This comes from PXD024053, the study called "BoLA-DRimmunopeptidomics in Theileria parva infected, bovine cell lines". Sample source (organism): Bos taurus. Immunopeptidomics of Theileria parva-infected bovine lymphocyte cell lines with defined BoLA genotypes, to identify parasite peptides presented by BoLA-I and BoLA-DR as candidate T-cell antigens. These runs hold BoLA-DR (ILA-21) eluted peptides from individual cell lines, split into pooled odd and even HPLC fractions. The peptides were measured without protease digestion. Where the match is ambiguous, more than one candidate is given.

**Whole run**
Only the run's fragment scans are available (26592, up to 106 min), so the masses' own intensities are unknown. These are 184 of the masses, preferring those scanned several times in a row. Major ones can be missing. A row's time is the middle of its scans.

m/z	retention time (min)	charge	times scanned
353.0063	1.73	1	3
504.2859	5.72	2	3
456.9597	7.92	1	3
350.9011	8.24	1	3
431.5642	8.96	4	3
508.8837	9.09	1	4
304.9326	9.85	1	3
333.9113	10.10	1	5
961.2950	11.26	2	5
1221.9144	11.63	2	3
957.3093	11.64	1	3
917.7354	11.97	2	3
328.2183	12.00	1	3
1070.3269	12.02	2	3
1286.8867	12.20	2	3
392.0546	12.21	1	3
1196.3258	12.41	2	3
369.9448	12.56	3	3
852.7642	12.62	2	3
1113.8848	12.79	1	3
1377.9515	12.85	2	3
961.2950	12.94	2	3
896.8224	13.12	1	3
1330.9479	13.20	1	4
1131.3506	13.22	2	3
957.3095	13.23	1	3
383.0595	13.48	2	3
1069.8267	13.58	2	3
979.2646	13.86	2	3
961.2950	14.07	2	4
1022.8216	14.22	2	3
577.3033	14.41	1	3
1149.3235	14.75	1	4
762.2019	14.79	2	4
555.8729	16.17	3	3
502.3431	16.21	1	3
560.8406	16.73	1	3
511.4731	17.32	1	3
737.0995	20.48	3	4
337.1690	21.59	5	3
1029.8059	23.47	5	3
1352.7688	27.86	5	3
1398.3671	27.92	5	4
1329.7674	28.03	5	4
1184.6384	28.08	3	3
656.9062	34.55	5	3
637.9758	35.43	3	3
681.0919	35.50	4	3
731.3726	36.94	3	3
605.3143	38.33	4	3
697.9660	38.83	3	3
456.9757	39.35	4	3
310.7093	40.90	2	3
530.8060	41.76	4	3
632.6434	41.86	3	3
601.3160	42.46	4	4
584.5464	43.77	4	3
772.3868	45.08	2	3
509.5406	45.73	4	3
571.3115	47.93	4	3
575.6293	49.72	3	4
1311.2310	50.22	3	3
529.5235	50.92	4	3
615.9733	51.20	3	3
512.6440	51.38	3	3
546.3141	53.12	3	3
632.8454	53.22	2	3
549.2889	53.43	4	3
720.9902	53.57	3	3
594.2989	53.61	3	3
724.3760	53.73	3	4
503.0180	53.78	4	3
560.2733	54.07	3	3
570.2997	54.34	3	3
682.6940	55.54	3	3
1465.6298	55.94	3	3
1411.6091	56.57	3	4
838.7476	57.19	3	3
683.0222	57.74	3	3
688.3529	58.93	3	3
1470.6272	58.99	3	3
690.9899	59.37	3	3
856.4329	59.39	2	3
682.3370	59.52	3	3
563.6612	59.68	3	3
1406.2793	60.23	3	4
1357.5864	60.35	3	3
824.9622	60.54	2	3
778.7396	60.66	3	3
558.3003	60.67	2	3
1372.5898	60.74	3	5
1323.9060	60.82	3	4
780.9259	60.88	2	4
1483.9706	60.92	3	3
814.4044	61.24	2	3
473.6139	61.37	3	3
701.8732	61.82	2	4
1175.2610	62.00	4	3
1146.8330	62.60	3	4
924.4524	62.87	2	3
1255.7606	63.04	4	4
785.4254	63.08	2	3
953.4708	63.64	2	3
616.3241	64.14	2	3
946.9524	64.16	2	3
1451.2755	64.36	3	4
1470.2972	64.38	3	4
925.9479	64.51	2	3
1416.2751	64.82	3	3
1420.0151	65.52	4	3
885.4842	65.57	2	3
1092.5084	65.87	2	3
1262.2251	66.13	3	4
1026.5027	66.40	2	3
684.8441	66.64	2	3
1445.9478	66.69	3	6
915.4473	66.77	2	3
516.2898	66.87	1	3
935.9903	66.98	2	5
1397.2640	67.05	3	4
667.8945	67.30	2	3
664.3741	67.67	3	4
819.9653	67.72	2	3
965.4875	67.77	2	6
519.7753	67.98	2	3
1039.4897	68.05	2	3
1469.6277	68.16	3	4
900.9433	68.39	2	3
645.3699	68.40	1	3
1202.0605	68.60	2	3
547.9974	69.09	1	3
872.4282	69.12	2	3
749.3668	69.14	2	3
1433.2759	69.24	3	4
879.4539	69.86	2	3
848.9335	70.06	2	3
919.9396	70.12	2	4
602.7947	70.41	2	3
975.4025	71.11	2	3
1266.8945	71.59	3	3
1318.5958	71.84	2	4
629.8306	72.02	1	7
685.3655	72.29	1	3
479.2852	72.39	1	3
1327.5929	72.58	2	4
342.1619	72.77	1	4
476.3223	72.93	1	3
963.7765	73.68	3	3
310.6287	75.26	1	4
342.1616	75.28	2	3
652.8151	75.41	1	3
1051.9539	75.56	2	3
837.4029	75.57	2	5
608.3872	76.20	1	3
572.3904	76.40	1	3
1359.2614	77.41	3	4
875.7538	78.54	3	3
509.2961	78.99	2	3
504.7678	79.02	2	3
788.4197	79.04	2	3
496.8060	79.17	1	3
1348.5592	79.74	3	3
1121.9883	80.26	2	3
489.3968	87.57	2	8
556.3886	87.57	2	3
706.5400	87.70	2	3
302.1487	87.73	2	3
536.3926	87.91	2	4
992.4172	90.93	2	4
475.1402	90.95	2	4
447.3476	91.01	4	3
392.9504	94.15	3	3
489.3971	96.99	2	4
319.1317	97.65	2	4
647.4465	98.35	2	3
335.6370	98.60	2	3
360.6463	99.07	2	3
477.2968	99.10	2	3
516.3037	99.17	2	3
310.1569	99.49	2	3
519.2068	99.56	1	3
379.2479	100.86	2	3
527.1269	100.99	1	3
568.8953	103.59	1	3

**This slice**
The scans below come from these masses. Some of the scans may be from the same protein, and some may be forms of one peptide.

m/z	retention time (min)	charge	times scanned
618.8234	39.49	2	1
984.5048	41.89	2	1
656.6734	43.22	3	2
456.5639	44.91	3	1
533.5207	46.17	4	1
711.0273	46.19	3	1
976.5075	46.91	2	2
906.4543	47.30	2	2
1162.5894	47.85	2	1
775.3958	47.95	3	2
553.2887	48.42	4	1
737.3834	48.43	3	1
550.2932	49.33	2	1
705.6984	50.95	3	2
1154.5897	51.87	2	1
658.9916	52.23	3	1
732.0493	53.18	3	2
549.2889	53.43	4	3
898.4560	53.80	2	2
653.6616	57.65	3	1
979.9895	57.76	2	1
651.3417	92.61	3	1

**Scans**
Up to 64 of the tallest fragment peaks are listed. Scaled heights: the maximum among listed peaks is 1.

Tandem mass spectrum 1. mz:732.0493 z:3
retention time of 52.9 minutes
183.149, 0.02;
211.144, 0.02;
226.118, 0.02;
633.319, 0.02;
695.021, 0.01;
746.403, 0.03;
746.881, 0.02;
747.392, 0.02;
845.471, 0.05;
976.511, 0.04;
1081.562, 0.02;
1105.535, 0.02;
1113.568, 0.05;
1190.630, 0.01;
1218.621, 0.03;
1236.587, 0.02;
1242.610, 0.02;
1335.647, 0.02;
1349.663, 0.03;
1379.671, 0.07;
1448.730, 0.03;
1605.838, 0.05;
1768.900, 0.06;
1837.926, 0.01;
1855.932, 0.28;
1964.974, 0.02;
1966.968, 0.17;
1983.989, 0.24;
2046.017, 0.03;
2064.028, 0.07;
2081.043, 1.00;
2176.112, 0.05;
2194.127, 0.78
Candidate peptides: {"LPQSYLIHEHMVITDRIE": 0.99}
From: Integral membrane protein 2B (ITM2B, Q3T0P7)
Ions assigned: 183.149 -> a(2), 211.144 -> b(2), 226.118 -> PQ internal, 633.319 -> y(5), 746.403 -> y(6), 746.881 -> y(12)++, 845.471 -> y(7), 976.511 -> y(8), 1081.562 -> b(9), 1113.568 -> y(9), 1190.630 -> a(10), 1218.621 -> b(10), 1242.610 -> y(10), 1349.663 -> b(11), 1379.671 -> y(11), 1448.730 -> b(12), 1605.838 -> y(13), 1768.900 -> y(14), 1837.926 -> y(15)-H2O, 1855.932 -> y(15), 1966.968 -> y(16)-NH3, 1983.989 -> y(16), 2064.028 -> y(17)-NH3, 2081.043 -> y(17), 2194.127 -> precursor

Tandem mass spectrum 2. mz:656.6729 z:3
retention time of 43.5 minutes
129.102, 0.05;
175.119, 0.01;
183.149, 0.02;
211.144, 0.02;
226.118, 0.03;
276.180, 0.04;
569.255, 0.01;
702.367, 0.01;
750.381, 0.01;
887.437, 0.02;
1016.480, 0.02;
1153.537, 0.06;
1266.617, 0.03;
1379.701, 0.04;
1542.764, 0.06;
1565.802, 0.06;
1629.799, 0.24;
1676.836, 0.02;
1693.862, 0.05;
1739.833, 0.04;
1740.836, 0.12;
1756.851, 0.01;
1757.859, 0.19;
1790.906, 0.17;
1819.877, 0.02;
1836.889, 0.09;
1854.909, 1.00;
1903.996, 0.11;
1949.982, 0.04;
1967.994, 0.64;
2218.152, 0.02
Relative to scan 1, this peptide measures about 226.13 Da lighter. Shared peaks include that scan's b(2). Moved by the same mass: scan 1's y(8) to 750.381 (y(6) here), y(9) to 887.437 (y(7) here), y(10) to 1016.480 (y(8) here), y(11) to 1153.537 (y(9) here), y(13) to 1379.701 (y(11) here).
Candidate peptides: {"LPQSYLIHEHM[+15.9949]VITDR": 0.99}
From: Integral membrane protein 2B (ITM2B, Q3T0P7)
Ions assigned: 175.119 -> y(1), 183.149 -> a(2), 211.144 -> b(2), 226.118 -> PQ internal, 750.381 -> y(6), 887.437 -> y(7), 1016.480 -> y(8), 1153.537 -> y(9), 1266.617 -> y(10), 1379.701 -> y(11), 1542.764 -> y(12), 1565.802 -> y(13)-CH4SO, 1629.799 -> y(13), 1693.862 -> y(14)-CH4SO, 1739.833 -> y(14)-H2O, 1740.836 -> y(14)-NH3, 1757.859 -> y(14), 1790.906 -> y(15)-CH4SO, 1836.889 -> y(15)-H2O, 1854.909 -> y(15), 1967.994 -> precursor

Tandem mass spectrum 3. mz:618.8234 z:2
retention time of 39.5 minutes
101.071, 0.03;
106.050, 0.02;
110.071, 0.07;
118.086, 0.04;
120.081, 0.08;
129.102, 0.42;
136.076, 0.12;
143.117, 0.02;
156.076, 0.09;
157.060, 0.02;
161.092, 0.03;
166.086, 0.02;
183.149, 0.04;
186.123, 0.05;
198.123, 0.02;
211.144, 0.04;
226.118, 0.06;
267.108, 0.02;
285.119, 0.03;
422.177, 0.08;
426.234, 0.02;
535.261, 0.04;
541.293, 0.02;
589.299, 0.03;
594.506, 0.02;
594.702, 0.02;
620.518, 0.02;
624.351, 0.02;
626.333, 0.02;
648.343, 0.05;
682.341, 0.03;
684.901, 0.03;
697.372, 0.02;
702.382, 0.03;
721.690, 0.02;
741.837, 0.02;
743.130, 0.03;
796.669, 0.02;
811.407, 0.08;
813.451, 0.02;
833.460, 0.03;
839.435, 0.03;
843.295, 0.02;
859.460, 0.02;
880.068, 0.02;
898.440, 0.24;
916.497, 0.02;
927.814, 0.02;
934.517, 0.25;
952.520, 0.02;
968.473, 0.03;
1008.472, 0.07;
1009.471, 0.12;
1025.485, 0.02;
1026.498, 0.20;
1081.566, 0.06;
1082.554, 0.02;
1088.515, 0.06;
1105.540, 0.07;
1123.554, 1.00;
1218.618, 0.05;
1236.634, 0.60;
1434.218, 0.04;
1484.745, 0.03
Against scan 1, the neutral mass is about 957.49 Da lighter. The peaks in common include that scan's b(2) and b(9). Moved by the same mass: that scan's y(9) to 156.076 (y(1) here), y(10) to 285.119 (y(2) here), y(11) to 422.177 (y(3) here), y(13) to 648.343 (y(5) here), y(14) to 811.407 (y(6) here).
Candidate peptides: {"LPQSYLIHEH": 0.99}
From: Integral membrane protein 2B (ITM2B, Q3T0P7)
Ions assigned: 101.071 -> Q immonium, 110.071 -> H immonium, 136.076 -> Y immonium, 156.076 -> y(1), 183.149 -> a(2), 198.123 -> PQ-CO internal, 211.144 -> b(2), 226.118 -> PQ internal, 267.108 -> y(2)-H2O, 285.119 -> y(2), 422.177 -> y(3), 426.234 -> b(4), 535.261 -> y(4), 589.299 -> b(5), 648.343 -> y(5), 702.382 -> b(6), 811.407 -> y(6), 898.440 -> y(7), 934.517 -> b(8)-H2O, 952.520 -> b(8), 1009.471 -> y(8)-NH3, 1026.498 -> y(8), 1081.566 -> b(9), 1105.540 -> y(9)-H2O, 1123.554 -> y(9), 1236.634 -> precursor

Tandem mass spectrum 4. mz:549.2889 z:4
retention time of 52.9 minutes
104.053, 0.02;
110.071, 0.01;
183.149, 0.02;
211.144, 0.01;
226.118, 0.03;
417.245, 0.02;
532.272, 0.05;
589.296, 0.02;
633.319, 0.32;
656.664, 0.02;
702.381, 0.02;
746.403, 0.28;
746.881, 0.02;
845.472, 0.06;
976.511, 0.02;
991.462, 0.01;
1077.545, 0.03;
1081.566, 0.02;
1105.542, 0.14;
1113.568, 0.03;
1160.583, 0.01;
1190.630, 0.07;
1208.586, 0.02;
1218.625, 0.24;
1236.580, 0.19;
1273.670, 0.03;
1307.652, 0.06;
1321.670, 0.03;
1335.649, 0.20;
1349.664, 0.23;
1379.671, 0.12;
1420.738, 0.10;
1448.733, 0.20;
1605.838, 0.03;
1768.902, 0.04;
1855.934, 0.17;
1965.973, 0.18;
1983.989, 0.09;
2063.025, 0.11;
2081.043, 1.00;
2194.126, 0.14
Same neutral mass as scan 1, at another charge and at about the same time. Recurring here: that scan's y(9), y(11), y(12)++, y(13), y(14), y(15), y(16) and y(17).
Candidate peptides: {"LPQSYLIHEHMVITDRIE": 0.99}
From: Integral membrane protein 2B (ITM2B, Q3T0P7)
Ions assigned: 104.053 -> M immonium, 110.071 -> H immonium, 183.149 -> a(2), 211.144 -> b(2), 226.118 -> PQ internal, 417.245 -> y(3), 532.272 -> y(4), 589.296 -> b(5), 633.319 -> y(5), 702.381 -> b(6), 746.403 -> y(6), 746.881 -> y(12)++, 845.472 -> y(7), 976.511 -> y(8), 1081.566 -> b(9), 1113.568 -> y(9), 1190.630 -> a(10), 1218.625 -> b(10), 1321.670 -> a(11), 1349.664 -> b(11), 1379.671 -> y(11), 1420.738 -> a(12), 1448.733 -> b(12), 1605.838 -> y(13), 1768.902 -> y(14), 1855.934 -> y(15), 1965.973 -> y(16)-H2O, 1983.989 -> y(16), 2063.025 -> y(17)-H2O, 2081.043 -> y(17), 2194.126 -> precursor

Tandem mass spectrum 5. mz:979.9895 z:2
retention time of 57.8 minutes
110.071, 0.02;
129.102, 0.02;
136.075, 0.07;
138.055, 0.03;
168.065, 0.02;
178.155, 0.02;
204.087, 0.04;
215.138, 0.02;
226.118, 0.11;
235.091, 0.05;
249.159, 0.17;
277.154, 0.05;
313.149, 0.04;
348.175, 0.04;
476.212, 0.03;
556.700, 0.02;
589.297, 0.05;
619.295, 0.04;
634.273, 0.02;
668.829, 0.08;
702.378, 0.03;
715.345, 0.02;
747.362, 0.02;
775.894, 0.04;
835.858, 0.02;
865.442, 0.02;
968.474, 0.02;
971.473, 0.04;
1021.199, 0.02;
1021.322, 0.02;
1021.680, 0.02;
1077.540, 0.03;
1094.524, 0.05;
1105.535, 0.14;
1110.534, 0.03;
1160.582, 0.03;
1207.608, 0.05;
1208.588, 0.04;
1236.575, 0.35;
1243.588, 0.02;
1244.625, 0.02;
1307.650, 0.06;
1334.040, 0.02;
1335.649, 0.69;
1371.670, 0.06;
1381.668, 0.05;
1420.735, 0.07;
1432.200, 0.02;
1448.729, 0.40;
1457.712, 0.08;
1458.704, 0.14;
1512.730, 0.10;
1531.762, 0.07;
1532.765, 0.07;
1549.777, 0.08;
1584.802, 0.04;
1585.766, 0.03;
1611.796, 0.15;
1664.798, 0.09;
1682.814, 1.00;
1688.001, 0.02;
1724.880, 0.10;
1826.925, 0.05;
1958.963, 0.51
Candidate peptides: {"YLPQSYLIHEHMVITD": 0.99}
From: Integral membrane protein 2B (ITM2B, Q3T0P7)
Ions assigned: 110.071 -> H immonium, 136.075 -> Y immonium, 235.091 -> y(2), 249.159 -> a(2), 277.154 -> b(2), 313.149 -> PQS internal, 348.175 -> y(3), 476.212 -> PQSY internal, 589.297 -> b(5), 702.378 -> PQSYLI internal, 715.345 -> y(6), 865.442 -> b(7), 971.473 -> precursor-NH3++, 1094.524 -> y(9), 1207.608 -> y(10), 1244.625 -> b(10), 1457.712 -> y(12), 1458.704 -> y(12) M+1, 1512.730 -> b(12), 1585.766 -> y(13), 1611.796 -> b(13), 1664.798 -> y(14)-H2O, 1682.814 -> y(14), 1724.880 -> b(14), 1958.963 -> precursor

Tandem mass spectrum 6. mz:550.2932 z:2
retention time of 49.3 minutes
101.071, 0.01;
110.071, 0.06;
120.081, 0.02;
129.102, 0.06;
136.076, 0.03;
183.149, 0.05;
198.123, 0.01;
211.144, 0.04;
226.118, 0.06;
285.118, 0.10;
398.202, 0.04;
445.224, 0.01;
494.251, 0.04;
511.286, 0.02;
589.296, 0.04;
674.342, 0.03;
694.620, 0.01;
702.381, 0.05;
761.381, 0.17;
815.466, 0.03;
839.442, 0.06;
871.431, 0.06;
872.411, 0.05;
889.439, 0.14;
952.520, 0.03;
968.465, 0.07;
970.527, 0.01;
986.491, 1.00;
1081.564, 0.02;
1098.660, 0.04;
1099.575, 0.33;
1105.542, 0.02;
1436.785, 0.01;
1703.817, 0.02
Against scan 3, the neutral mass is about 137.06 Da lighter. The peaks in common include scan 3's b(2), b(5), b(6) and b(8). Shifted by that mass: scan 3's y(3) to 285.118 (y(2) here), y(4) to 398.202 (y(3) here), y(5) to 511.286 (y(4) here), y(6) to 674.342 (y(5) here), y(7) to 761.381 (y(6) here).
Candidate peptides: {"LPQSYLIHE": 0.99}
From: Integral membrane protein 2B (ITM2B, Q3T0P7)
Ions assigned: 101.071 -> Q immonium, 110.071 -> H immonium, 136.076 -> Y immonium, 183.149 -> a(2), 198.123 -> PQ-CO internal, 211.144 -> b(2), 226.118 -> PQ internal, 285.118 -> y(2), 398.202 -> y(3), 445.224 -> y(7)++, 511.286 -> y(4), 589.296 -> b(5), 674.342 -> y(5), 702.381 -> b(6), 761.381 -> y(6), 815.466 -> b(7), 871.431 -> y(7)-H2O, 872.411 -> y(7)-NH3, 889.439 -> y(7), 952.520 -> b(8), 986.491 -> y(8), 1099.575 -> precursor

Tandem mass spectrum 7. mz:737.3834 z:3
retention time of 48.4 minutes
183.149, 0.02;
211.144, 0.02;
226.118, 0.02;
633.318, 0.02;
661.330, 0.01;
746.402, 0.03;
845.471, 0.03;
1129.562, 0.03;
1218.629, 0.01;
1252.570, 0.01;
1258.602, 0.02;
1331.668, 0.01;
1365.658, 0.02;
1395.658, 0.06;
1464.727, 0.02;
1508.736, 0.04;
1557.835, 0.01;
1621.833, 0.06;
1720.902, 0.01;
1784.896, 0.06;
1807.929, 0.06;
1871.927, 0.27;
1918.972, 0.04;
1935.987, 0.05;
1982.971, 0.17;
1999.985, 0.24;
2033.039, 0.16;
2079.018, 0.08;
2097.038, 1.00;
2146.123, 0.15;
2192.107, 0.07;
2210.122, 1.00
Compared with scan 4, the neutral mass is about 16.00 Da heavier. The peaks in common include that scan's b(2), b(10), y(5), y(6) and y(7). Moved by the same mass: that scan's b(11) to 1365.658, b(12) to 1464.727, y(9) to 1129.562, y(11) to 1395.658, y(13) to 1621.833.
Candidate peptides: {"LPQSYLIHEHM[+15.9949]VITDRIE": 0.99}
From: Integral membrane protein 2B (ITM2B, Q3T0P7)
Ions assigned: 183.149 -> a(2), 211.144 -> b(2), 226.118 -> PQ internal, 633.318 -> y(5), 746.402 -> y(6), 845.471 -> y(7), 1129.562 -> y(9), 1218.629 -> b(10), 1258.602 -> y(10), 1331.668 -> y(11)-CH4SO, 1365.658 -> b(11), 1395.658 -> y(11), 1464.727 -> b(12), 1508.736 -> y(12), 1557.835 -> y(13)-CH4SO, 1621.833 -> y(13), 1720.902 -> y(14)-CH4SO, 1784.896 -> y(14), 1807.929 -> y(15)-CH4SO, 1871.927 -> y(15), 1935.987 -> y(16)-CH4SO, 1982.971 -> y(16)-NH3, 1999.985 -> y(16), 2033.039 -> y(17)-CH4SO, 2079.018 -> y(17)-H2O, 2097.038 -> y(17), 2210.122 -> precursor

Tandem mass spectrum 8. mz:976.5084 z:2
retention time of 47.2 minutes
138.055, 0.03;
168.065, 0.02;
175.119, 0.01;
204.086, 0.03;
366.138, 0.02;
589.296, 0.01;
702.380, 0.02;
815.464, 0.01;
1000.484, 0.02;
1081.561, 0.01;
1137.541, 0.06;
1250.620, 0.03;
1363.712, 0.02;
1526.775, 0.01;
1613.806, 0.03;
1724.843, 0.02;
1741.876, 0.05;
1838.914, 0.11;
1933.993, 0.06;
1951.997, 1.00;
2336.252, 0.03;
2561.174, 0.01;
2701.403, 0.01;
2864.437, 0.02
Against scan 2, the neutral mass is about 15.99 Da lighter. Shared peaks include scan 2's y(1). Shifted by that mass: scan 2's y(8) to 1000.484, y(9) to 1137.541, y(10) to 1250.620, y(11) to 1363.712, y(12) to 1526.775.
Candidate peptides: {"LPQSYLIHEHMVITDR": 0.99}
From: Integral membrane protein 2B (ITM2B, Q3T0P7)
Ions assigned: 175.119 -> y(1), 589.296 -> b(5), 702.380 -> b(6), 815.464 -> b(7), 1000.484 -> y(8), 1081.561 -> b(9), 1137.541 -> y(9), 1250.620 -> y(10), 1363.712 -> y(11), 1526.775 -> y(12), 1613.806 -> y(13), 1724.843 -> y(14)-NH3, 1741.876 -> y(14), 1838.914 -> y(15), 1951.997 -> precursor

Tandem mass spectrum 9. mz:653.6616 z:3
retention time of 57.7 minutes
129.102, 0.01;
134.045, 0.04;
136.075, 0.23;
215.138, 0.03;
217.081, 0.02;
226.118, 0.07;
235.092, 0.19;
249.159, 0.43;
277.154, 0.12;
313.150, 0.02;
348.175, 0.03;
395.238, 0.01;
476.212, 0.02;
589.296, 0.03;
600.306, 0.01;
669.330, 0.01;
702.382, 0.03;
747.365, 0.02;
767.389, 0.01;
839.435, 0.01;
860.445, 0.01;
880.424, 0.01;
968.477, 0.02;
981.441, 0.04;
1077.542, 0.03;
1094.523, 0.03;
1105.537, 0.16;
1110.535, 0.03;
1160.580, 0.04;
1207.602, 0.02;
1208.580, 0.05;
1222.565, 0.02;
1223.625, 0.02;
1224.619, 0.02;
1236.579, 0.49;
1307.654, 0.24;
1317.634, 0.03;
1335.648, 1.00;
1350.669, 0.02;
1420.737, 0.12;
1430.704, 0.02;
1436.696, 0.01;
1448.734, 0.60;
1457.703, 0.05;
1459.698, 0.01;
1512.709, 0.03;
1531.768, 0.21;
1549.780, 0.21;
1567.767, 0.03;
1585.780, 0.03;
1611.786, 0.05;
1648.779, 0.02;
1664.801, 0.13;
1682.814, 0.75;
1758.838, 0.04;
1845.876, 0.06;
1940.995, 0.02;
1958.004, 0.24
Same neutral mass as scan 5, at another charge and at about the same time. Shared peaks include scan 5's b(5), b(13), y(2), y(3), y(9), y(10), y(12) and y(14).
Candidate peptides: {"YLPQSYLIHEHMVITD": 0.99}
From: Integral membrane protein 2B (ITM2B, Q3T0P7)
Ions assigned: 134.045 -> y(1), 136.075 -> Y immonium, 217.081 -> y(2)-H2O, 235.092 -> y(2), 249.159 -> a(2), 277.154 -> b(2), 313.150 -> PQS internal, 348.175 -> y(3), 476.212 -> PQSY internal, 589.296 -> b(5), 702.382 -> PQSYLI internal, 981.441 -> y(8), 1094.523 -> y(9), 1207.602 -> y(10), 1457.703 -> y(12), 1611.786 -> b(13), 1664.801 -> y(14)-H2O, 1682.814 -> y(14)

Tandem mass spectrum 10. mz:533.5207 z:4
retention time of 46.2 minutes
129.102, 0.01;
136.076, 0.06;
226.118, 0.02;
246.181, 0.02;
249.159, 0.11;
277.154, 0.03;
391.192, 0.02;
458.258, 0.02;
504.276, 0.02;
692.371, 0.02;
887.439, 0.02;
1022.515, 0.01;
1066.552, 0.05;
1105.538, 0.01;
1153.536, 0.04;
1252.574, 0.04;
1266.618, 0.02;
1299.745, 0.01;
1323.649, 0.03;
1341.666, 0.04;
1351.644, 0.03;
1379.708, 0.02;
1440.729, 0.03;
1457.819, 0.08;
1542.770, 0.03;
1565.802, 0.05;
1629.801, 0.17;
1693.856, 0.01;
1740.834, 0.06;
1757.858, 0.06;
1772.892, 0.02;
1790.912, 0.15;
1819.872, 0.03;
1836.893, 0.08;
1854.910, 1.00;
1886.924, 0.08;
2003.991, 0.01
Compared with scan 2, the neutral mass is about 163.06 Da heavier. Recurring here: that scan's y(7), y(9), y(10), y(11), y(12), y(13), y(14) and y(15).
Candidate peptides: {"YLPQSYLIHEHM[+15.9949]VITDR": 0.99}
From: Integral membrane protein 2B (ITM2B, Q3T0P7)
Ions assigned: 136.076 -> Y immonium, 226.118 -> PQ internal, 249.159 -> a(2), 277.154 -> b(2), 391.192 -> y(3), 504.276 -> y(4), 887.439 -> y(7), 1153.536 -> y(9), 1266.618 -> y(10), 1379.708 -> y(11), 1542.770 -> y(12), 1565.802 -> y(13)-CH4SO, 1629.801 -> y(13), 1693.856 -> y(14)-CH4SO, 1740.834 -> y(14)-NH3, 1757.858 -> y(14), 1790.912 -> y(15)-CH4SO, 1836.893 -> y(15)-H2O, 1854.910 -> y(15)
Probable co-eluting peptide: DLRPQFHQFTAVPHPDVK [z=4] - 246.181 -> y(2), 458.258 -> y(4), 692.371 -> y(6), 1022.515 -> b(8), 1341.666 -> b(11), 1440.729 -> b(12), 1886.924 -> b(16)

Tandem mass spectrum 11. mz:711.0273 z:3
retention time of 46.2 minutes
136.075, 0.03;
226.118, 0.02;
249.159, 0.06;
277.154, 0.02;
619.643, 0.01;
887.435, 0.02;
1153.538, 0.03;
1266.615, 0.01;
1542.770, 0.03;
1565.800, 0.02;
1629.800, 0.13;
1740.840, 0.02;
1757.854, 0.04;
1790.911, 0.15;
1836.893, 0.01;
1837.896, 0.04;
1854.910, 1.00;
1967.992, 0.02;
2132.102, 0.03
The same neutral mass as scan 10, in a different charge state and at about the same time. Recurring here: that scan's b(2), y(7), y(9), y(10), y(12), y(13), y(14) and y(15).
Candidate peptides: {"YLPQSYLIHEHM[+15.9949]VITDR": 0.99}
From: Integral membrane protein 2B (ITM2B, Q3T0P7)
Ions assigned: 136.075 -> Y immonium, 226.118 -> PQ internal, 249.159 -> a(2), 277.154 -> b(2), 887.435 -> y(7), 1153.538 -> y(9), 1266.615 -> y(10), 1542.770 -> y(12), 1565.800 -> y(13)-CH4SO, 1629.800 -> y(13), 1740.840 -> y(14)-NH3, 1757.854 -> y(14), 1790.911 -> y(15)-CH4SO, 1836.893 -> y(15)-H2O, 1837.896 -> y(15)-NH3, 1854.910 -> y(15), 1967.992 -> y(16)

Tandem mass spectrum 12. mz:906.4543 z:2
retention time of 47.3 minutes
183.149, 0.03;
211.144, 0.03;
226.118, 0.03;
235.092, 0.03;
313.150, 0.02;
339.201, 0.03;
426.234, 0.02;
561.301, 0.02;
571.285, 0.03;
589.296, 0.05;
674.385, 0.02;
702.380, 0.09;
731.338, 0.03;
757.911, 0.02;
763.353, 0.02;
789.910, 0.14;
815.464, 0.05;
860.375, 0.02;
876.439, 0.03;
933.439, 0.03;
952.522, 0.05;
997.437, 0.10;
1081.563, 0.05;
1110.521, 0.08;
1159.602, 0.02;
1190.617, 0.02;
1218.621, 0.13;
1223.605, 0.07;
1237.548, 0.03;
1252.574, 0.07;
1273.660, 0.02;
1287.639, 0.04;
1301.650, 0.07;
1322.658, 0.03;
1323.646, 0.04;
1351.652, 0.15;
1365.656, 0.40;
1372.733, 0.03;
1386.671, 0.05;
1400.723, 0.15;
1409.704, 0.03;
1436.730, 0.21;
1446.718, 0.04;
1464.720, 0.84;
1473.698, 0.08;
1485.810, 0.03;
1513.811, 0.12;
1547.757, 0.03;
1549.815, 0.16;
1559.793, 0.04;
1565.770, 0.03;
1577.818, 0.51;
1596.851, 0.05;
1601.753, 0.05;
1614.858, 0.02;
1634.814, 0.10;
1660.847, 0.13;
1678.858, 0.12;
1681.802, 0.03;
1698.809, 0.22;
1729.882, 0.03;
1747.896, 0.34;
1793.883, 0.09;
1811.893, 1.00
Compared with scan 2, this peptide measures about 156.10 Da lighter. Shared peaks include scan 2's b(2). Shifted by that mass: scan 2's y(7) to 731.338 (y(6) here), y(8) to 860.375 (y(7) here), y(9) to 997.437 (y(8) here), y(10) to 1110.521 (y(9) here), y(11) to 1223.605 (y(10) here).
Candidate peptides: {"LPQSYLIHEHM[+15.9949]VITD": 0.99}
From: Integral membrane protein 2B (ITM2B, Q3T0P7)
Ions assigned: 183.149 -> a(2), 211.144 -> b(2), 226.118 -> PQ internal, 235.092 -> y(2), 313.150 -> PQS internal, 339.201 -> b(3), 426.234 -> b(4), 561.301 -> a(5), 571.285 -> b(5)-H2O, 589.296 -> b(5), 674.385 -> a(6), 702.380 -> b(6), 731.338 -> y(6), 815.464 -> b(7), 860.375 -> y(7), 933.439 -> y(8)-CH4SO, 952.522 -> b(8), 997.437 -> y(8), 1081.563 -> b(9), 1110.521 -> y(9), 1159.602 -> y(10)-CH4SO, 1218.621 -> b(10), 1223.605 -> y(10), 1365.656 -> b(11), 1386.671 -> y(11), 1400.723 -> b(12)-CH4SO, 1409.704 -> y(12)-CH4SO, 1436.730 -> a(12), 1446.718 -> b(12)-H2O, 1464.720 -> b(12), 1473.698 -> y(12), 1513.811 -> b(13)-CH4SO, 1549.815 -> a(13), 1559.793 -> b(13)-H2O, 1577.818 -> b(13), 1601.753 -> y(13), 1614.858 -> b(14)-CH4SO, 1634.814 -> y(14)-CH4SO, 1660.847 -> b(14)-H2O, 1678.858 -> b(14), 1698.809 -> y(14), 1811.893 -> precursor

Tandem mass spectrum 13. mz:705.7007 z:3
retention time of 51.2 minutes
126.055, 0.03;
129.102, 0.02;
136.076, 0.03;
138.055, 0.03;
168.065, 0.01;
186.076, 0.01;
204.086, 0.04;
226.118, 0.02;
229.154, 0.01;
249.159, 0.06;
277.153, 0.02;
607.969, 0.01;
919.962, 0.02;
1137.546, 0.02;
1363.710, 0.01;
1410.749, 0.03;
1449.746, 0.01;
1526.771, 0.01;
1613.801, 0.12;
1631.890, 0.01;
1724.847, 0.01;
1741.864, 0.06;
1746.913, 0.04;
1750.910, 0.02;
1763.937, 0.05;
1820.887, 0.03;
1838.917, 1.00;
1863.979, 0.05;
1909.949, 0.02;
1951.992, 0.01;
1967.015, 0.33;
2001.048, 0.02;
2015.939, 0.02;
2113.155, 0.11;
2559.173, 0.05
Relative to scan 10, the neutral mass is about 15.97 Da lighter. Shared peaks include scan 10's b(2). Moved by the same mass: that scan's y(9) to 1137.546, y(11) to 1363.710, y(12) to 1526.771, y(13) to 1613.801, y(14) to 1741.864.
Candidate peptides: {"YLPQSYLIHEHMVITDR": 0.90}
From: Integral membrane protein 2B (ITM2B, Q3T0P7)
Ions assigned: 136.076 -> Y immonium, 226.118 -> PQ internal, 249.159 -> a(2), 277.153 -> b(2), 919.962 -> y(15)++, 1137.546 -> y(9), 1363.710 -> y(11), 1526.771 -> y(12), 1613.801 -> y(13), 1724.847 -> y(14)-NH3, 1741.864 -> y(14), 1838.917 -> y(15), 1951.992 -> y(16)

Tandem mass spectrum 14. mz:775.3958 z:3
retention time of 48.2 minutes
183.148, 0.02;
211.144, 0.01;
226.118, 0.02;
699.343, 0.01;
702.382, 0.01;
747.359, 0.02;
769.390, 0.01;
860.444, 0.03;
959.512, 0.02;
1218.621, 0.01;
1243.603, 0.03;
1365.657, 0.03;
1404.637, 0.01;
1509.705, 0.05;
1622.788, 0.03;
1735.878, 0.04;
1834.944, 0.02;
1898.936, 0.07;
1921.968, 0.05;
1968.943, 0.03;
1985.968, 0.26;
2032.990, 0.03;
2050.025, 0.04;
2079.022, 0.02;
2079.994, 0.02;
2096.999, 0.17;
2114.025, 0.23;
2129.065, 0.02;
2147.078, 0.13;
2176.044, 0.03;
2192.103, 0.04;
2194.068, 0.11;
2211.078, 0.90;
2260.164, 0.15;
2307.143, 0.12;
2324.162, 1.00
Against scan 7, this peptide measures about 114.04 Da heavier. Shared peaks include scan 7's b(2), b(10) and b(11). Moved by the same mass: scan 7's y(5) to 747.359 (y(6) here), y(6) to 860.444 (y(7) here), y(7) to 959.512 (y(8) here), y(9) to 1243.603 (y(10) here), y(11) to 1509.705 (y(12) here).
Candidate peptides: {"LPQSYLIHEHM[+15.9949]VITDRIEN": 0.99}
From: Integral membrane protein 2B (ITM2B, Q3T0P7)
Ions assigned: 183.148 -> a(2), 211.144 -> b(2), 226.118 -> PQ internal, 702.382 -> b(6), 747.359 -> y(6), 769.390 -> precursor-H2O+++, 860.444 -> y(7), 959.512 -> y(8), 1218.621 -> b(10), 1243.603 -> y(10), 1365.657 -> b(11), 1509.705 -> y(12), 1622.788 -> y(13), 1735.878 -> y(14), 1834.944 -> y(15)-CH4SO, 1898.936 -> y(15), 1921.968 -> y(16)-CH4SO, 1968.943 -> y(16)-NH3, 1985.968 -> y(16), 2050.025 -> y(17)-CH4SO, 2096.999 -> y(17)-NH3, 2114.025 -> y(17), 2147.078 -> y(18)-CH4SO, 2192.103 -> b(18), 2194.068 -> y(18)-NH3, 2211.078 -> y(18), 2324.162 -> precursor

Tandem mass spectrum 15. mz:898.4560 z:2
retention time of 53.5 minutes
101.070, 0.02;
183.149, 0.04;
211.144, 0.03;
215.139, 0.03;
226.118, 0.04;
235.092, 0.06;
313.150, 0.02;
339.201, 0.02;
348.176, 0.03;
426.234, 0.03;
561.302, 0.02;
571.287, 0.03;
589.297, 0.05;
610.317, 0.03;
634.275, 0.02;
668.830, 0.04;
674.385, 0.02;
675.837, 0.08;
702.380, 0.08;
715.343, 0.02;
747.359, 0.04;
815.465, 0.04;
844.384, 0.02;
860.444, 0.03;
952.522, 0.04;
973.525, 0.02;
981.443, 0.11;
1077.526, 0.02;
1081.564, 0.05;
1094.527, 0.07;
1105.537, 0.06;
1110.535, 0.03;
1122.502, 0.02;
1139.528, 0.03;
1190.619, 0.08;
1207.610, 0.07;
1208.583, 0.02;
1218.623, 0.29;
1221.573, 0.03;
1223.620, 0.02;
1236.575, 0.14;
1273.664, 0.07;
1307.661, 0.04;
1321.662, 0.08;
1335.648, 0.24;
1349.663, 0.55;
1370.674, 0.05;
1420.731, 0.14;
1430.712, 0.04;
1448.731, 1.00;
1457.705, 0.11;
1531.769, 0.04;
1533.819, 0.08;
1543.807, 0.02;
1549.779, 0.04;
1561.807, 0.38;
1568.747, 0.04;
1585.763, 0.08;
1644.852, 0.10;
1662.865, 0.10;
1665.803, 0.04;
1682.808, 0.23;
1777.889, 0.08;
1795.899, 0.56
Against scan 12, this peptide measures about 16.00 Da lighter. Recurring here: that scan's b(4), b(5), b(6), b(7), b(8), b(9), b(10) and y(2). Shifted by that mass: that scan's b(11) to 1349.663, b(12) to 1448.731, b(13) to 1561.807, b(14) to 1662.865, y(6) to 715.343.
Candidate peptides: {"LPQSYLIHEHMVITD": 0.99}
From: Integral membrane protein 2B (ITM2B, Q3T0P7)
Ions assigned: 101.070 -> Q immonium, 183.149 -> a(2), 211.144 -> b(2), 215.139 -> IT internal, 226.118 -> PQ internal, 235.092 -> y(2), 313.150 -> PQS internal, 339.201 -> b(3), 348.176 -> y(3), 426.234 -> b(4), 561.302 -> a(5), 571.287 -> b(5)-H2O, 589.297 -> b(5), 674.385 -> a(6), 702.380 -> b(6), 715.343 -> y(6), 815.465 -> b(7), 844.384 -> y(7), 952.522 -> b(8), 981.443 -> y(8), 1081.564 -> b(9), 1094.527 -> y(9), 1207.610 -> y(10), 1218.623 -> b(10), 1321.662 -> a(11), 1349.663 -> b(11), 1370.674 -> y(11), 1420.731 -> a(12), 1430.712 -> b(12)-H2O, 1448.731 -> b(12), 1457.705 -> y(12), 1533.819 -> a(13), 1543.807 -> b(13)-H2O, 1561.807 -> b(13), 1568.747 -> y(13)-NH3, 1585.763 -> y(13), 1644.852 -> b(14)-H2O, 1662.865 -> b(14), 1665.803 -> y(14)-NH3, 1682.808 -> y(14), 1795.899 -> precursor

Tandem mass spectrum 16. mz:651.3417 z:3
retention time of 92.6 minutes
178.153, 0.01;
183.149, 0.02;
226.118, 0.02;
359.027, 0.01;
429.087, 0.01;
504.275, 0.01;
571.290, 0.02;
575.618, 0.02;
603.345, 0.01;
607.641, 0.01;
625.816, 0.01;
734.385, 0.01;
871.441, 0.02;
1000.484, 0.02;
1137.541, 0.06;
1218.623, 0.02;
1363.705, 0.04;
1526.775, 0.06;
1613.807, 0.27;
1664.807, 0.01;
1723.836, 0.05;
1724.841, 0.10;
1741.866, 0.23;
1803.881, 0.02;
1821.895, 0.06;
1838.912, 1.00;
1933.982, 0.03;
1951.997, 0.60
The same neutral mass as scan 8, in a different charge state, but 45 min later. The peaks in common include that scan's y(8), y(9), y(11), y(12), y(13), y(14) and y(15).
Candidate peptides: {"LPQSYLIHEHMVITDR": 0.99}
From: Integral membrane protein 2B (ITM2B, Q3T0P7)
Ions assigned: 183.149 -> a(2), 226.118 -> PQ internal, 504.275 -> y(4), 571.290 -> b(5)-H2O, 603.345 -> y(5), 625.816 -> y(10)++, 734.385 -> y(6), 871.441 -> y(7), 1000.484 -> y(8), 1137.541 -> y(9), 1218.623 -> b(10), 1363.705 -> y(11), 1526.775 -> y(12), 1613.807 -> y(13), 1723.836 -> y(14)-H2O, 1724.841 -> y(14)-NH3, 1741.866 -> y(14), 1821.895 -> y(15)-NH3, 1838.912 -> y(15), 1951.997 -> precursor

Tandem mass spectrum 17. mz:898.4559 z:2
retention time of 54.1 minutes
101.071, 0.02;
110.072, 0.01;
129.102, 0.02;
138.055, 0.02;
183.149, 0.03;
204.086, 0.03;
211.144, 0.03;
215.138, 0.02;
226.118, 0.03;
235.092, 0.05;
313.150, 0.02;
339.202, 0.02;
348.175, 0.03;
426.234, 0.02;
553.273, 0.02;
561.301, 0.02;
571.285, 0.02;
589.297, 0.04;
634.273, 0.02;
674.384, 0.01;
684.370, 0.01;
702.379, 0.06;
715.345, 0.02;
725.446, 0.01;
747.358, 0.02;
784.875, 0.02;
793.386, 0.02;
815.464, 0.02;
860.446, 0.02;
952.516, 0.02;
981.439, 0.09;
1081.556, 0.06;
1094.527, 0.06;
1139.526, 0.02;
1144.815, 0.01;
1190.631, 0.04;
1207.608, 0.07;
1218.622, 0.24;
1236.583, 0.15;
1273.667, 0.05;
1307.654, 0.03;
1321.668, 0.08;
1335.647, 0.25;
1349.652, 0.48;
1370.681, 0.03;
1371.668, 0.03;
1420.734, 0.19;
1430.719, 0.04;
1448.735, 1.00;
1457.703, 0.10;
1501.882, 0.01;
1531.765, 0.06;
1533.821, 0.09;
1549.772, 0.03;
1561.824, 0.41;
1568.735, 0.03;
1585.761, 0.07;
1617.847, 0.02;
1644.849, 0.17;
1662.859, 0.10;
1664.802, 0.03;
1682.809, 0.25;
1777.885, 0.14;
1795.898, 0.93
The same precursor as scan 15. Shared peaks include that scan's y(6), y(8), y(9), y(10), y(11), y(12), y(13) and y(14).
Candidate peptides: {"LPQSYLIHEHMVITD": 0.99}
From: Integral membrane protein 2B (ITM2B, Q3T0P7)
Ions assigned: 101.071 -> Q immonium, 110.072 -> H immonium, 183.149 -> a(2), 211.144 -> b(2), 215.138 -> IT internal, 226.118 -> PQ internal, 235.092 -> y(2), 313.150 -> PQS internal, 339.202 -> b(3), 348.175 -> y(3), 426.234 -> b(4), 561.301 -> a(5), 571.285 -> b(5)-H2O, 589.297 -> b(5), 674.384 -> a(6), 684.370 -> b(6)-H2O, 702.379 -> b(6), 715.345 -> y(6), 784.875 -> y(13)-NH3++, 793.386 -> y(13)++, 815.464 -> b(7), 952.516 -> b(8), 981.439 -> y(8), 1081.556 -> b(9), 1094.527 -> y(9), 1190.631 -> a(10), 1207.608 -> y(10), 1218.622 -> b(10), 1321.668 -> a(11), 1349.652 -> b(11), 1370.681 -> y(11), 1420.734 -> a(12), 1430.719 -> b(12)-H2O, 1448.735 -> b(12), 1457.703 -> y(12), 1533.821 -> a(13), 1561.824 -> b(13), 1568.735 -> y(13)-NH3, 1585.761 -> y(13), 1644.849 -> b(14)-H2O, 1662.859 -> b(14), 1664.802 -> y(14)-H2O, 1682.809 -> y(14), 1795.898 -> precursor

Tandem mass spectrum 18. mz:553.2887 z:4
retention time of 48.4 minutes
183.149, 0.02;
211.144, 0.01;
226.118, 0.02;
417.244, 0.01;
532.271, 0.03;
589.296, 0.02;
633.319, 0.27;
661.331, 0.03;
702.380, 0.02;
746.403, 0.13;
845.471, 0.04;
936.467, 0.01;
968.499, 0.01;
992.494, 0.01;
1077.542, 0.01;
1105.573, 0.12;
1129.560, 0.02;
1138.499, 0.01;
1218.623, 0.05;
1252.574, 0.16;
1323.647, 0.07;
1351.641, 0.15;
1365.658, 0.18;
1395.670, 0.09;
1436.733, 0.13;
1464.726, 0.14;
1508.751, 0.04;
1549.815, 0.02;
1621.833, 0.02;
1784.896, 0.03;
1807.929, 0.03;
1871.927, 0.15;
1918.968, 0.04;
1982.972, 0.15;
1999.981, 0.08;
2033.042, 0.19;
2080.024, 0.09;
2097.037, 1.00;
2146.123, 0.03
The same neutral mass as scan 7, at another charge and at about the same time. Recurring here: that scan's y(9), y(11), y(12), y(13), y(14), y(15), y(16) and y(17).
Candidate peptides: {"LPQSYLIHEHM[+15.9949]VITDRIE": 0.99}
From: Integral membrane protein 2B (ITM2B, Q3T0P7)
Ions assigned: 183.149 -> a(2), 211.144 -> b(2), 226.118 -> PQ internal, 417.244 -> y(3), 532.271 -> y(4), 589.296 -> b(5), 633.319 -> y(5), 702.380 -> b(6), 746.403 -> y(6), 845.471 -> y(7), 936.467 -> y(15)++, 1129.560 -> y(9), 1218.623 -> b(10), 1365.658 -> b(11), 1395.670 -> y(11), 1436.733 -> a(12), 1464.726 -> b(12), 1508.751 -> y(12), 1621.833 -> y(13), 1784.896 -> y(14), 1807.929 -> y(15)-CH4SO, 1871.927 -> y(15), 1982.972 -> y(16)-NH3, 1999.981 -> y(16), 2033.042 -> y(17)-CH4SO, 2080.024 -> y(17)-NH3, 2097.037 -> y(17)

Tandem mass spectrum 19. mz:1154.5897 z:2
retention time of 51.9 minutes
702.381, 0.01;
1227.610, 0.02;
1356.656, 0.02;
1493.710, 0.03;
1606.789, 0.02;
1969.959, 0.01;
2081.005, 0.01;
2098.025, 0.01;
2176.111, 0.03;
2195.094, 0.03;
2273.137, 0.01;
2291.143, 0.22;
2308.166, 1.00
Compared with scan 14, this peptide measures about 16.00 Da lighter. Shared peaks include scan 14's b(6). Moved by the same mass: scan 14's b(18) to 2176.111, y(10) to 1227.610, y(12) to 1493.710, y(13) to 1606.789, y(16) to 1969.959.
Candidate peptides: {"LPQSYLIHEHMVITDRIEN": 0.90}
From: Integral membrane protein 2B (ITM2B, Q3T0P7)
Ions assigned: 702.381 -> b(6), 1227.610 -> y(10), 1356.656 -> y(11), 1493.710 -> y(12), 1606.789 -> y(13), 1969.959 -> y(16), 2081.005 -> y(17)-NH3, 2098.025 -> y(17), 2176.111 -> b(18), 2195.094 -> y(18), 2308.166 -> precursor

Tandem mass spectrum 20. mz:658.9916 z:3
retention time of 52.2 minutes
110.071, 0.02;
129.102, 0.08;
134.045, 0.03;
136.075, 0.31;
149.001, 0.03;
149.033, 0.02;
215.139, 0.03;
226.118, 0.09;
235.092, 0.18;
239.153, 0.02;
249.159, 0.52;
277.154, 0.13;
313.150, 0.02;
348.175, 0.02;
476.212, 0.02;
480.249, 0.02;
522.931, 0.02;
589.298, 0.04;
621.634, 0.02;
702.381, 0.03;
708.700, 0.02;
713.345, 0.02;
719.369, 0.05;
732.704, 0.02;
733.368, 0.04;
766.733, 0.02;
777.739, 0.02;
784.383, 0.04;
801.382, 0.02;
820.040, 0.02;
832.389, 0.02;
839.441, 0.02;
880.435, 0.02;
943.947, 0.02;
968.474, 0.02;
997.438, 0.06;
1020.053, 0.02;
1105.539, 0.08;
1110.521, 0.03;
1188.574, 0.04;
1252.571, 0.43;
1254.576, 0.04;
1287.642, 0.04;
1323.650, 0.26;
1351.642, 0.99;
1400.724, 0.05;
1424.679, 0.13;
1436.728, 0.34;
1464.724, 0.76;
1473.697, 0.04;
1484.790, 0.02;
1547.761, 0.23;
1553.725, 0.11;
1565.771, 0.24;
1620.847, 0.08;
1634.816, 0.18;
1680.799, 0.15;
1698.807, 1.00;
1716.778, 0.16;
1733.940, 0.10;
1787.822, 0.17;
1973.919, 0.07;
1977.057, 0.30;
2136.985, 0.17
Compared with scan 5, the neutral mass is about 15.99 Da heavier. Recurring here: that scan's b(2), b(5), y(2) and y(3). Shifted by that mass: scan 5's y(9) to 1110.521, y(12) to 1473.697, y(14) to 1698.807.
Candidate peptides: {"YLPQSYLIHEHM[+15.9949]VITD": 0.98}
From: Integral membrane protein 2B (ITM2B, Q3T0P7)
Ions assigned: 110.071 -> H immonium, 134.045 -> y(1), 136.075 -> Y immonium, 235.092 -> y(2), 249.159 -> a(2), 277.154 -> b(2), 313.150 -> PQS internal, 348.175 -> y(3), 476.212 -> PQSY internal, 589.298 -> b(5), 702.381 -> PQSYLI internal, 801.382 -> y(13)++, 997.438 -> y(8), 1110.521 -> y(9), 1464.724 -> b(12)-CH4SO, 1473.697 -> y(12), 1634.816 -> y(14)-CH4SO, 1680.799 -> y(14)-H2O, 1698.807 -> y(14)
Probable co-eluting peptide: GVITQYSVAYEAVDGEDRGRHVVD [z=4] - 1254.576 -> y(11), 1424.679 -> y(13), 1553.725 -> y(14), 1716.778 -> y(15), 1787.822 -> y(16), 1973.919 -> y(18), 2136.985 -> y(19)

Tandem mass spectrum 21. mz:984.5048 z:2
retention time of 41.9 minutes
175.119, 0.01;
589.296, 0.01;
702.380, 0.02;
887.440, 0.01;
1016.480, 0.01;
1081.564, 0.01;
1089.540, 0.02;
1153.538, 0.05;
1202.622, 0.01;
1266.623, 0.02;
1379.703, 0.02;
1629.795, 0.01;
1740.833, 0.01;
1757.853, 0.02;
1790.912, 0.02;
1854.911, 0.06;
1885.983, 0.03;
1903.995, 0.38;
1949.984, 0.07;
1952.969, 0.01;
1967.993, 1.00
The same neutral mass as scan 2, at another charge, but 2 min earlier. The peaks in common include scan 2's y(7), y(8), y(9), y(10), y(11), y(13), y(14) and y(15).
Candidate peptides: {"LPQSYLIHEHM[+15.9949]VITDR": 0.90}
From: Integral membrane protein 2B (ITM2B, Q3T0P7)
Ions assigned: 175.119 -> y(1), 589.296 -> b(5), 702.380 -> b(6), 887.440 -> y(7), 1016.480 -> y(8), 1081.564 -> b(9), 1089.540 -> y(9)-CH4SO, 1153.538 -> y(9), 1202.622 -> y(10)-CH4SO, 1266.623 -> y(10), 1379.703 -> y(11), 1629.795 -> y(13), 1740.833 -> y(14)-NH3, 1757.853 -> y(14), 1790.912 -> y(15)-CH4SO, 1854.911 -> y(15), 1967.993 -> precursor

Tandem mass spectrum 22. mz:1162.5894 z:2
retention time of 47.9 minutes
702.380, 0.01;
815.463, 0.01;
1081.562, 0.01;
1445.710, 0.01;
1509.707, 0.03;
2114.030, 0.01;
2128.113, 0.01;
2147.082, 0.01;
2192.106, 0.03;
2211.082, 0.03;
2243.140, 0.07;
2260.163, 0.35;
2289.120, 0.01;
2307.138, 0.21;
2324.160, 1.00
The same neutral mass as scan 14, at another charge and at about the same time. The peaks in common include that scan's b(6), b(18), y(12), y(17) and y(18).
Candidate peptides: {"LPQSYLIHEHM[+15.9949]VITDRIEN": 0.90}
From: Integral membrane protein 2B (ITM2B, Q3T0P7)
Ions assigned: 702.380 -> b(6), 815.463 -> b(7), 1081.562 -> b(9), 1445.710 -> y(12)-CH4SO, 1509.707 -> y(12), 2114.030 -> y(17), 2128.113 -> b(18)-CH4SO, 2147.082 -> y(18)-CH4SO, 2192.106 -> b(18), 2211.082 -> y(18), 2324.160 -> precursor

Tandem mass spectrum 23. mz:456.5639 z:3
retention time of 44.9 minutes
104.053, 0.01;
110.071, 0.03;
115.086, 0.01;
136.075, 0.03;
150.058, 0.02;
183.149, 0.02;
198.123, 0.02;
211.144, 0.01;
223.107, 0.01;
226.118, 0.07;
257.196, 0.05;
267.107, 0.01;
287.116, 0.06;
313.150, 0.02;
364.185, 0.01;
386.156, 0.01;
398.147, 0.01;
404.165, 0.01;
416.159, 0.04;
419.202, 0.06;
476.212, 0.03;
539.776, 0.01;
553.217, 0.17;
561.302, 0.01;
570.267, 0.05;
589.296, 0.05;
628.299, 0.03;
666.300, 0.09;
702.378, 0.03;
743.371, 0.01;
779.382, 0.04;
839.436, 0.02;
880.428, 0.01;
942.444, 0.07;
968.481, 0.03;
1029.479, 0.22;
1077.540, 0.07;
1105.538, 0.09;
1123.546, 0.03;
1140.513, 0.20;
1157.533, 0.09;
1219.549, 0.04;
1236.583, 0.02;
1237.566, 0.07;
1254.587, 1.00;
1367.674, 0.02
Compared with scan 3, the neutral mass is about 131.04 Da heavier. The peaks in common include scan 3's b(2), b(5) and b(6). Shifted by that mass: that scan's y(1) to 287.116 (y(2) here), y(2) to 416.159 (y(3) here), y(3) to 553.217 (y(4) here), y(4) to 666.300 (y(5) here), y(5) to 779.382 (y(6) here).
Candidate peptides: {"LPQSYLIHEHM": 0.99}
From: Integral membrane protein 2B (ITM2B, Q3T0P7)
Ions assigned: 104.053 -> M immonium, 110.071 -> H immonium, 136.075 -> Y immonium, 150.058 -> y(1), 183.149 -> a(2), 198.123 -> PQ-CO internal, 211.144 -> b(2), 226.118 -> PQ internal, 267.107 -> HE internal, 287.116 -> y(2), 313.150 -> PQS internal, 364.185 -> SYL internal, 386.156 -> HEH-H2O internal, 398.147 -> y(3)-H2O, 404.165 -> HEH internal, 416.159 -> y(3), 476.212 -> PQSY internal, 553.217 -> y(4), 561.302 -> a(5), 570.267 -> y(9)-H2O++, 589.296 -> b(5), 666.300 -> y(5), 702.378 -> b(6), 779.382 -> y(6), 942.444 -> y(7), 1029.479 -> y(8), 1140.513 -> y(9)-NH3, 1157.533 -> y(9), 1236.583 -> y(10)-H2O, 1237.566 -> y(10)-NH3, 1254.587 -> y(10), 1367.674 -> precursor

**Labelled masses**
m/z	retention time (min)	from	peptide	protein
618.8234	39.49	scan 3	LPQSYLIHEH	ITM2B
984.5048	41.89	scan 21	LPQSYLIHEHM[+15.9949]VITDR	ITM2B
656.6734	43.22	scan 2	LPQSYLIHEHM[+15.9949]VITDR	ITM2B
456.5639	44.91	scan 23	LPQSYLIHEHM	ITM2B
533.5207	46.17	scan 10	YLPQSYLIHEHM[+15.9949]VITDR	ITM2B
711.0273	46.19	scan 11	YLPQSYLIHEHM[+15.9949]VITDR	ITM2B
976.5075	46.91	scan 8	LPQSYLIHEHMVITDR	ITM2B
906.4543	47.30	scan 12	LPQSYLIHEHM[+15.9949]VITD	ITM2B
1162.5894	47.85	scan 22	LPQSYLIHEHM[+15.9949]VITDRIEN	ITM2B
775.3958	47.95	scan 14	LPQSYLIHEHM[+15.9949]VITDRIEN	ITM2B
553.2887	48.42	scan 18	LPQSYLIHEHM[+15.9949]VITDRIE	ITM2B
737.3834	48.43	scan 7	LPQSYLIHEHM[+15.9949]VITDRIE	ITM2B
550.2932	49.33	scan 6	LPQSYLIHE	ITM2B
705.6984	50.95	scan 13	YLPQSYLIHEHMVITDR	ITM2B
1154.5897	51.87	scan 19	LPQSYLIHEHMVITDRIEN	ITM2B
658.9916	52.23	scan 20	YLPQSYLIHEHM[+15.9949]VITD	ITM2B
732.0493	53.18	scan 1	LPQSYLIHEHMVITDRIE	ITM2B
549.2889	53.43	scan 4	LPQSYLIHEHMVITDRIE	ITM2B
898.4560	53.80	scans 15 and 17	LPQSYLIHEHMVITD	ITM2B
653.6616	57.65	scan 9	YLPQSYLIHEHMVITD	ITM2B
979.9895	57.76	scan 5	YLPQSYLIHEHMVITD	ITM2B
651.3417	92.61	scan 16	LPQSYLIHEHMVITDR	ITM2B

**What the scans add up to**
- Scans 1, 2, 3, 4, 5, 6, 7, 8, 9, 10, 11, 12, 13, 14, 15, 16, 17, 18, 19, 20, 21, 22 and 23: 9 peptides of Integral membrane protein 2B (ITM2B, Q3T0P7). These scans cover residues 192-211 of its 266 residues.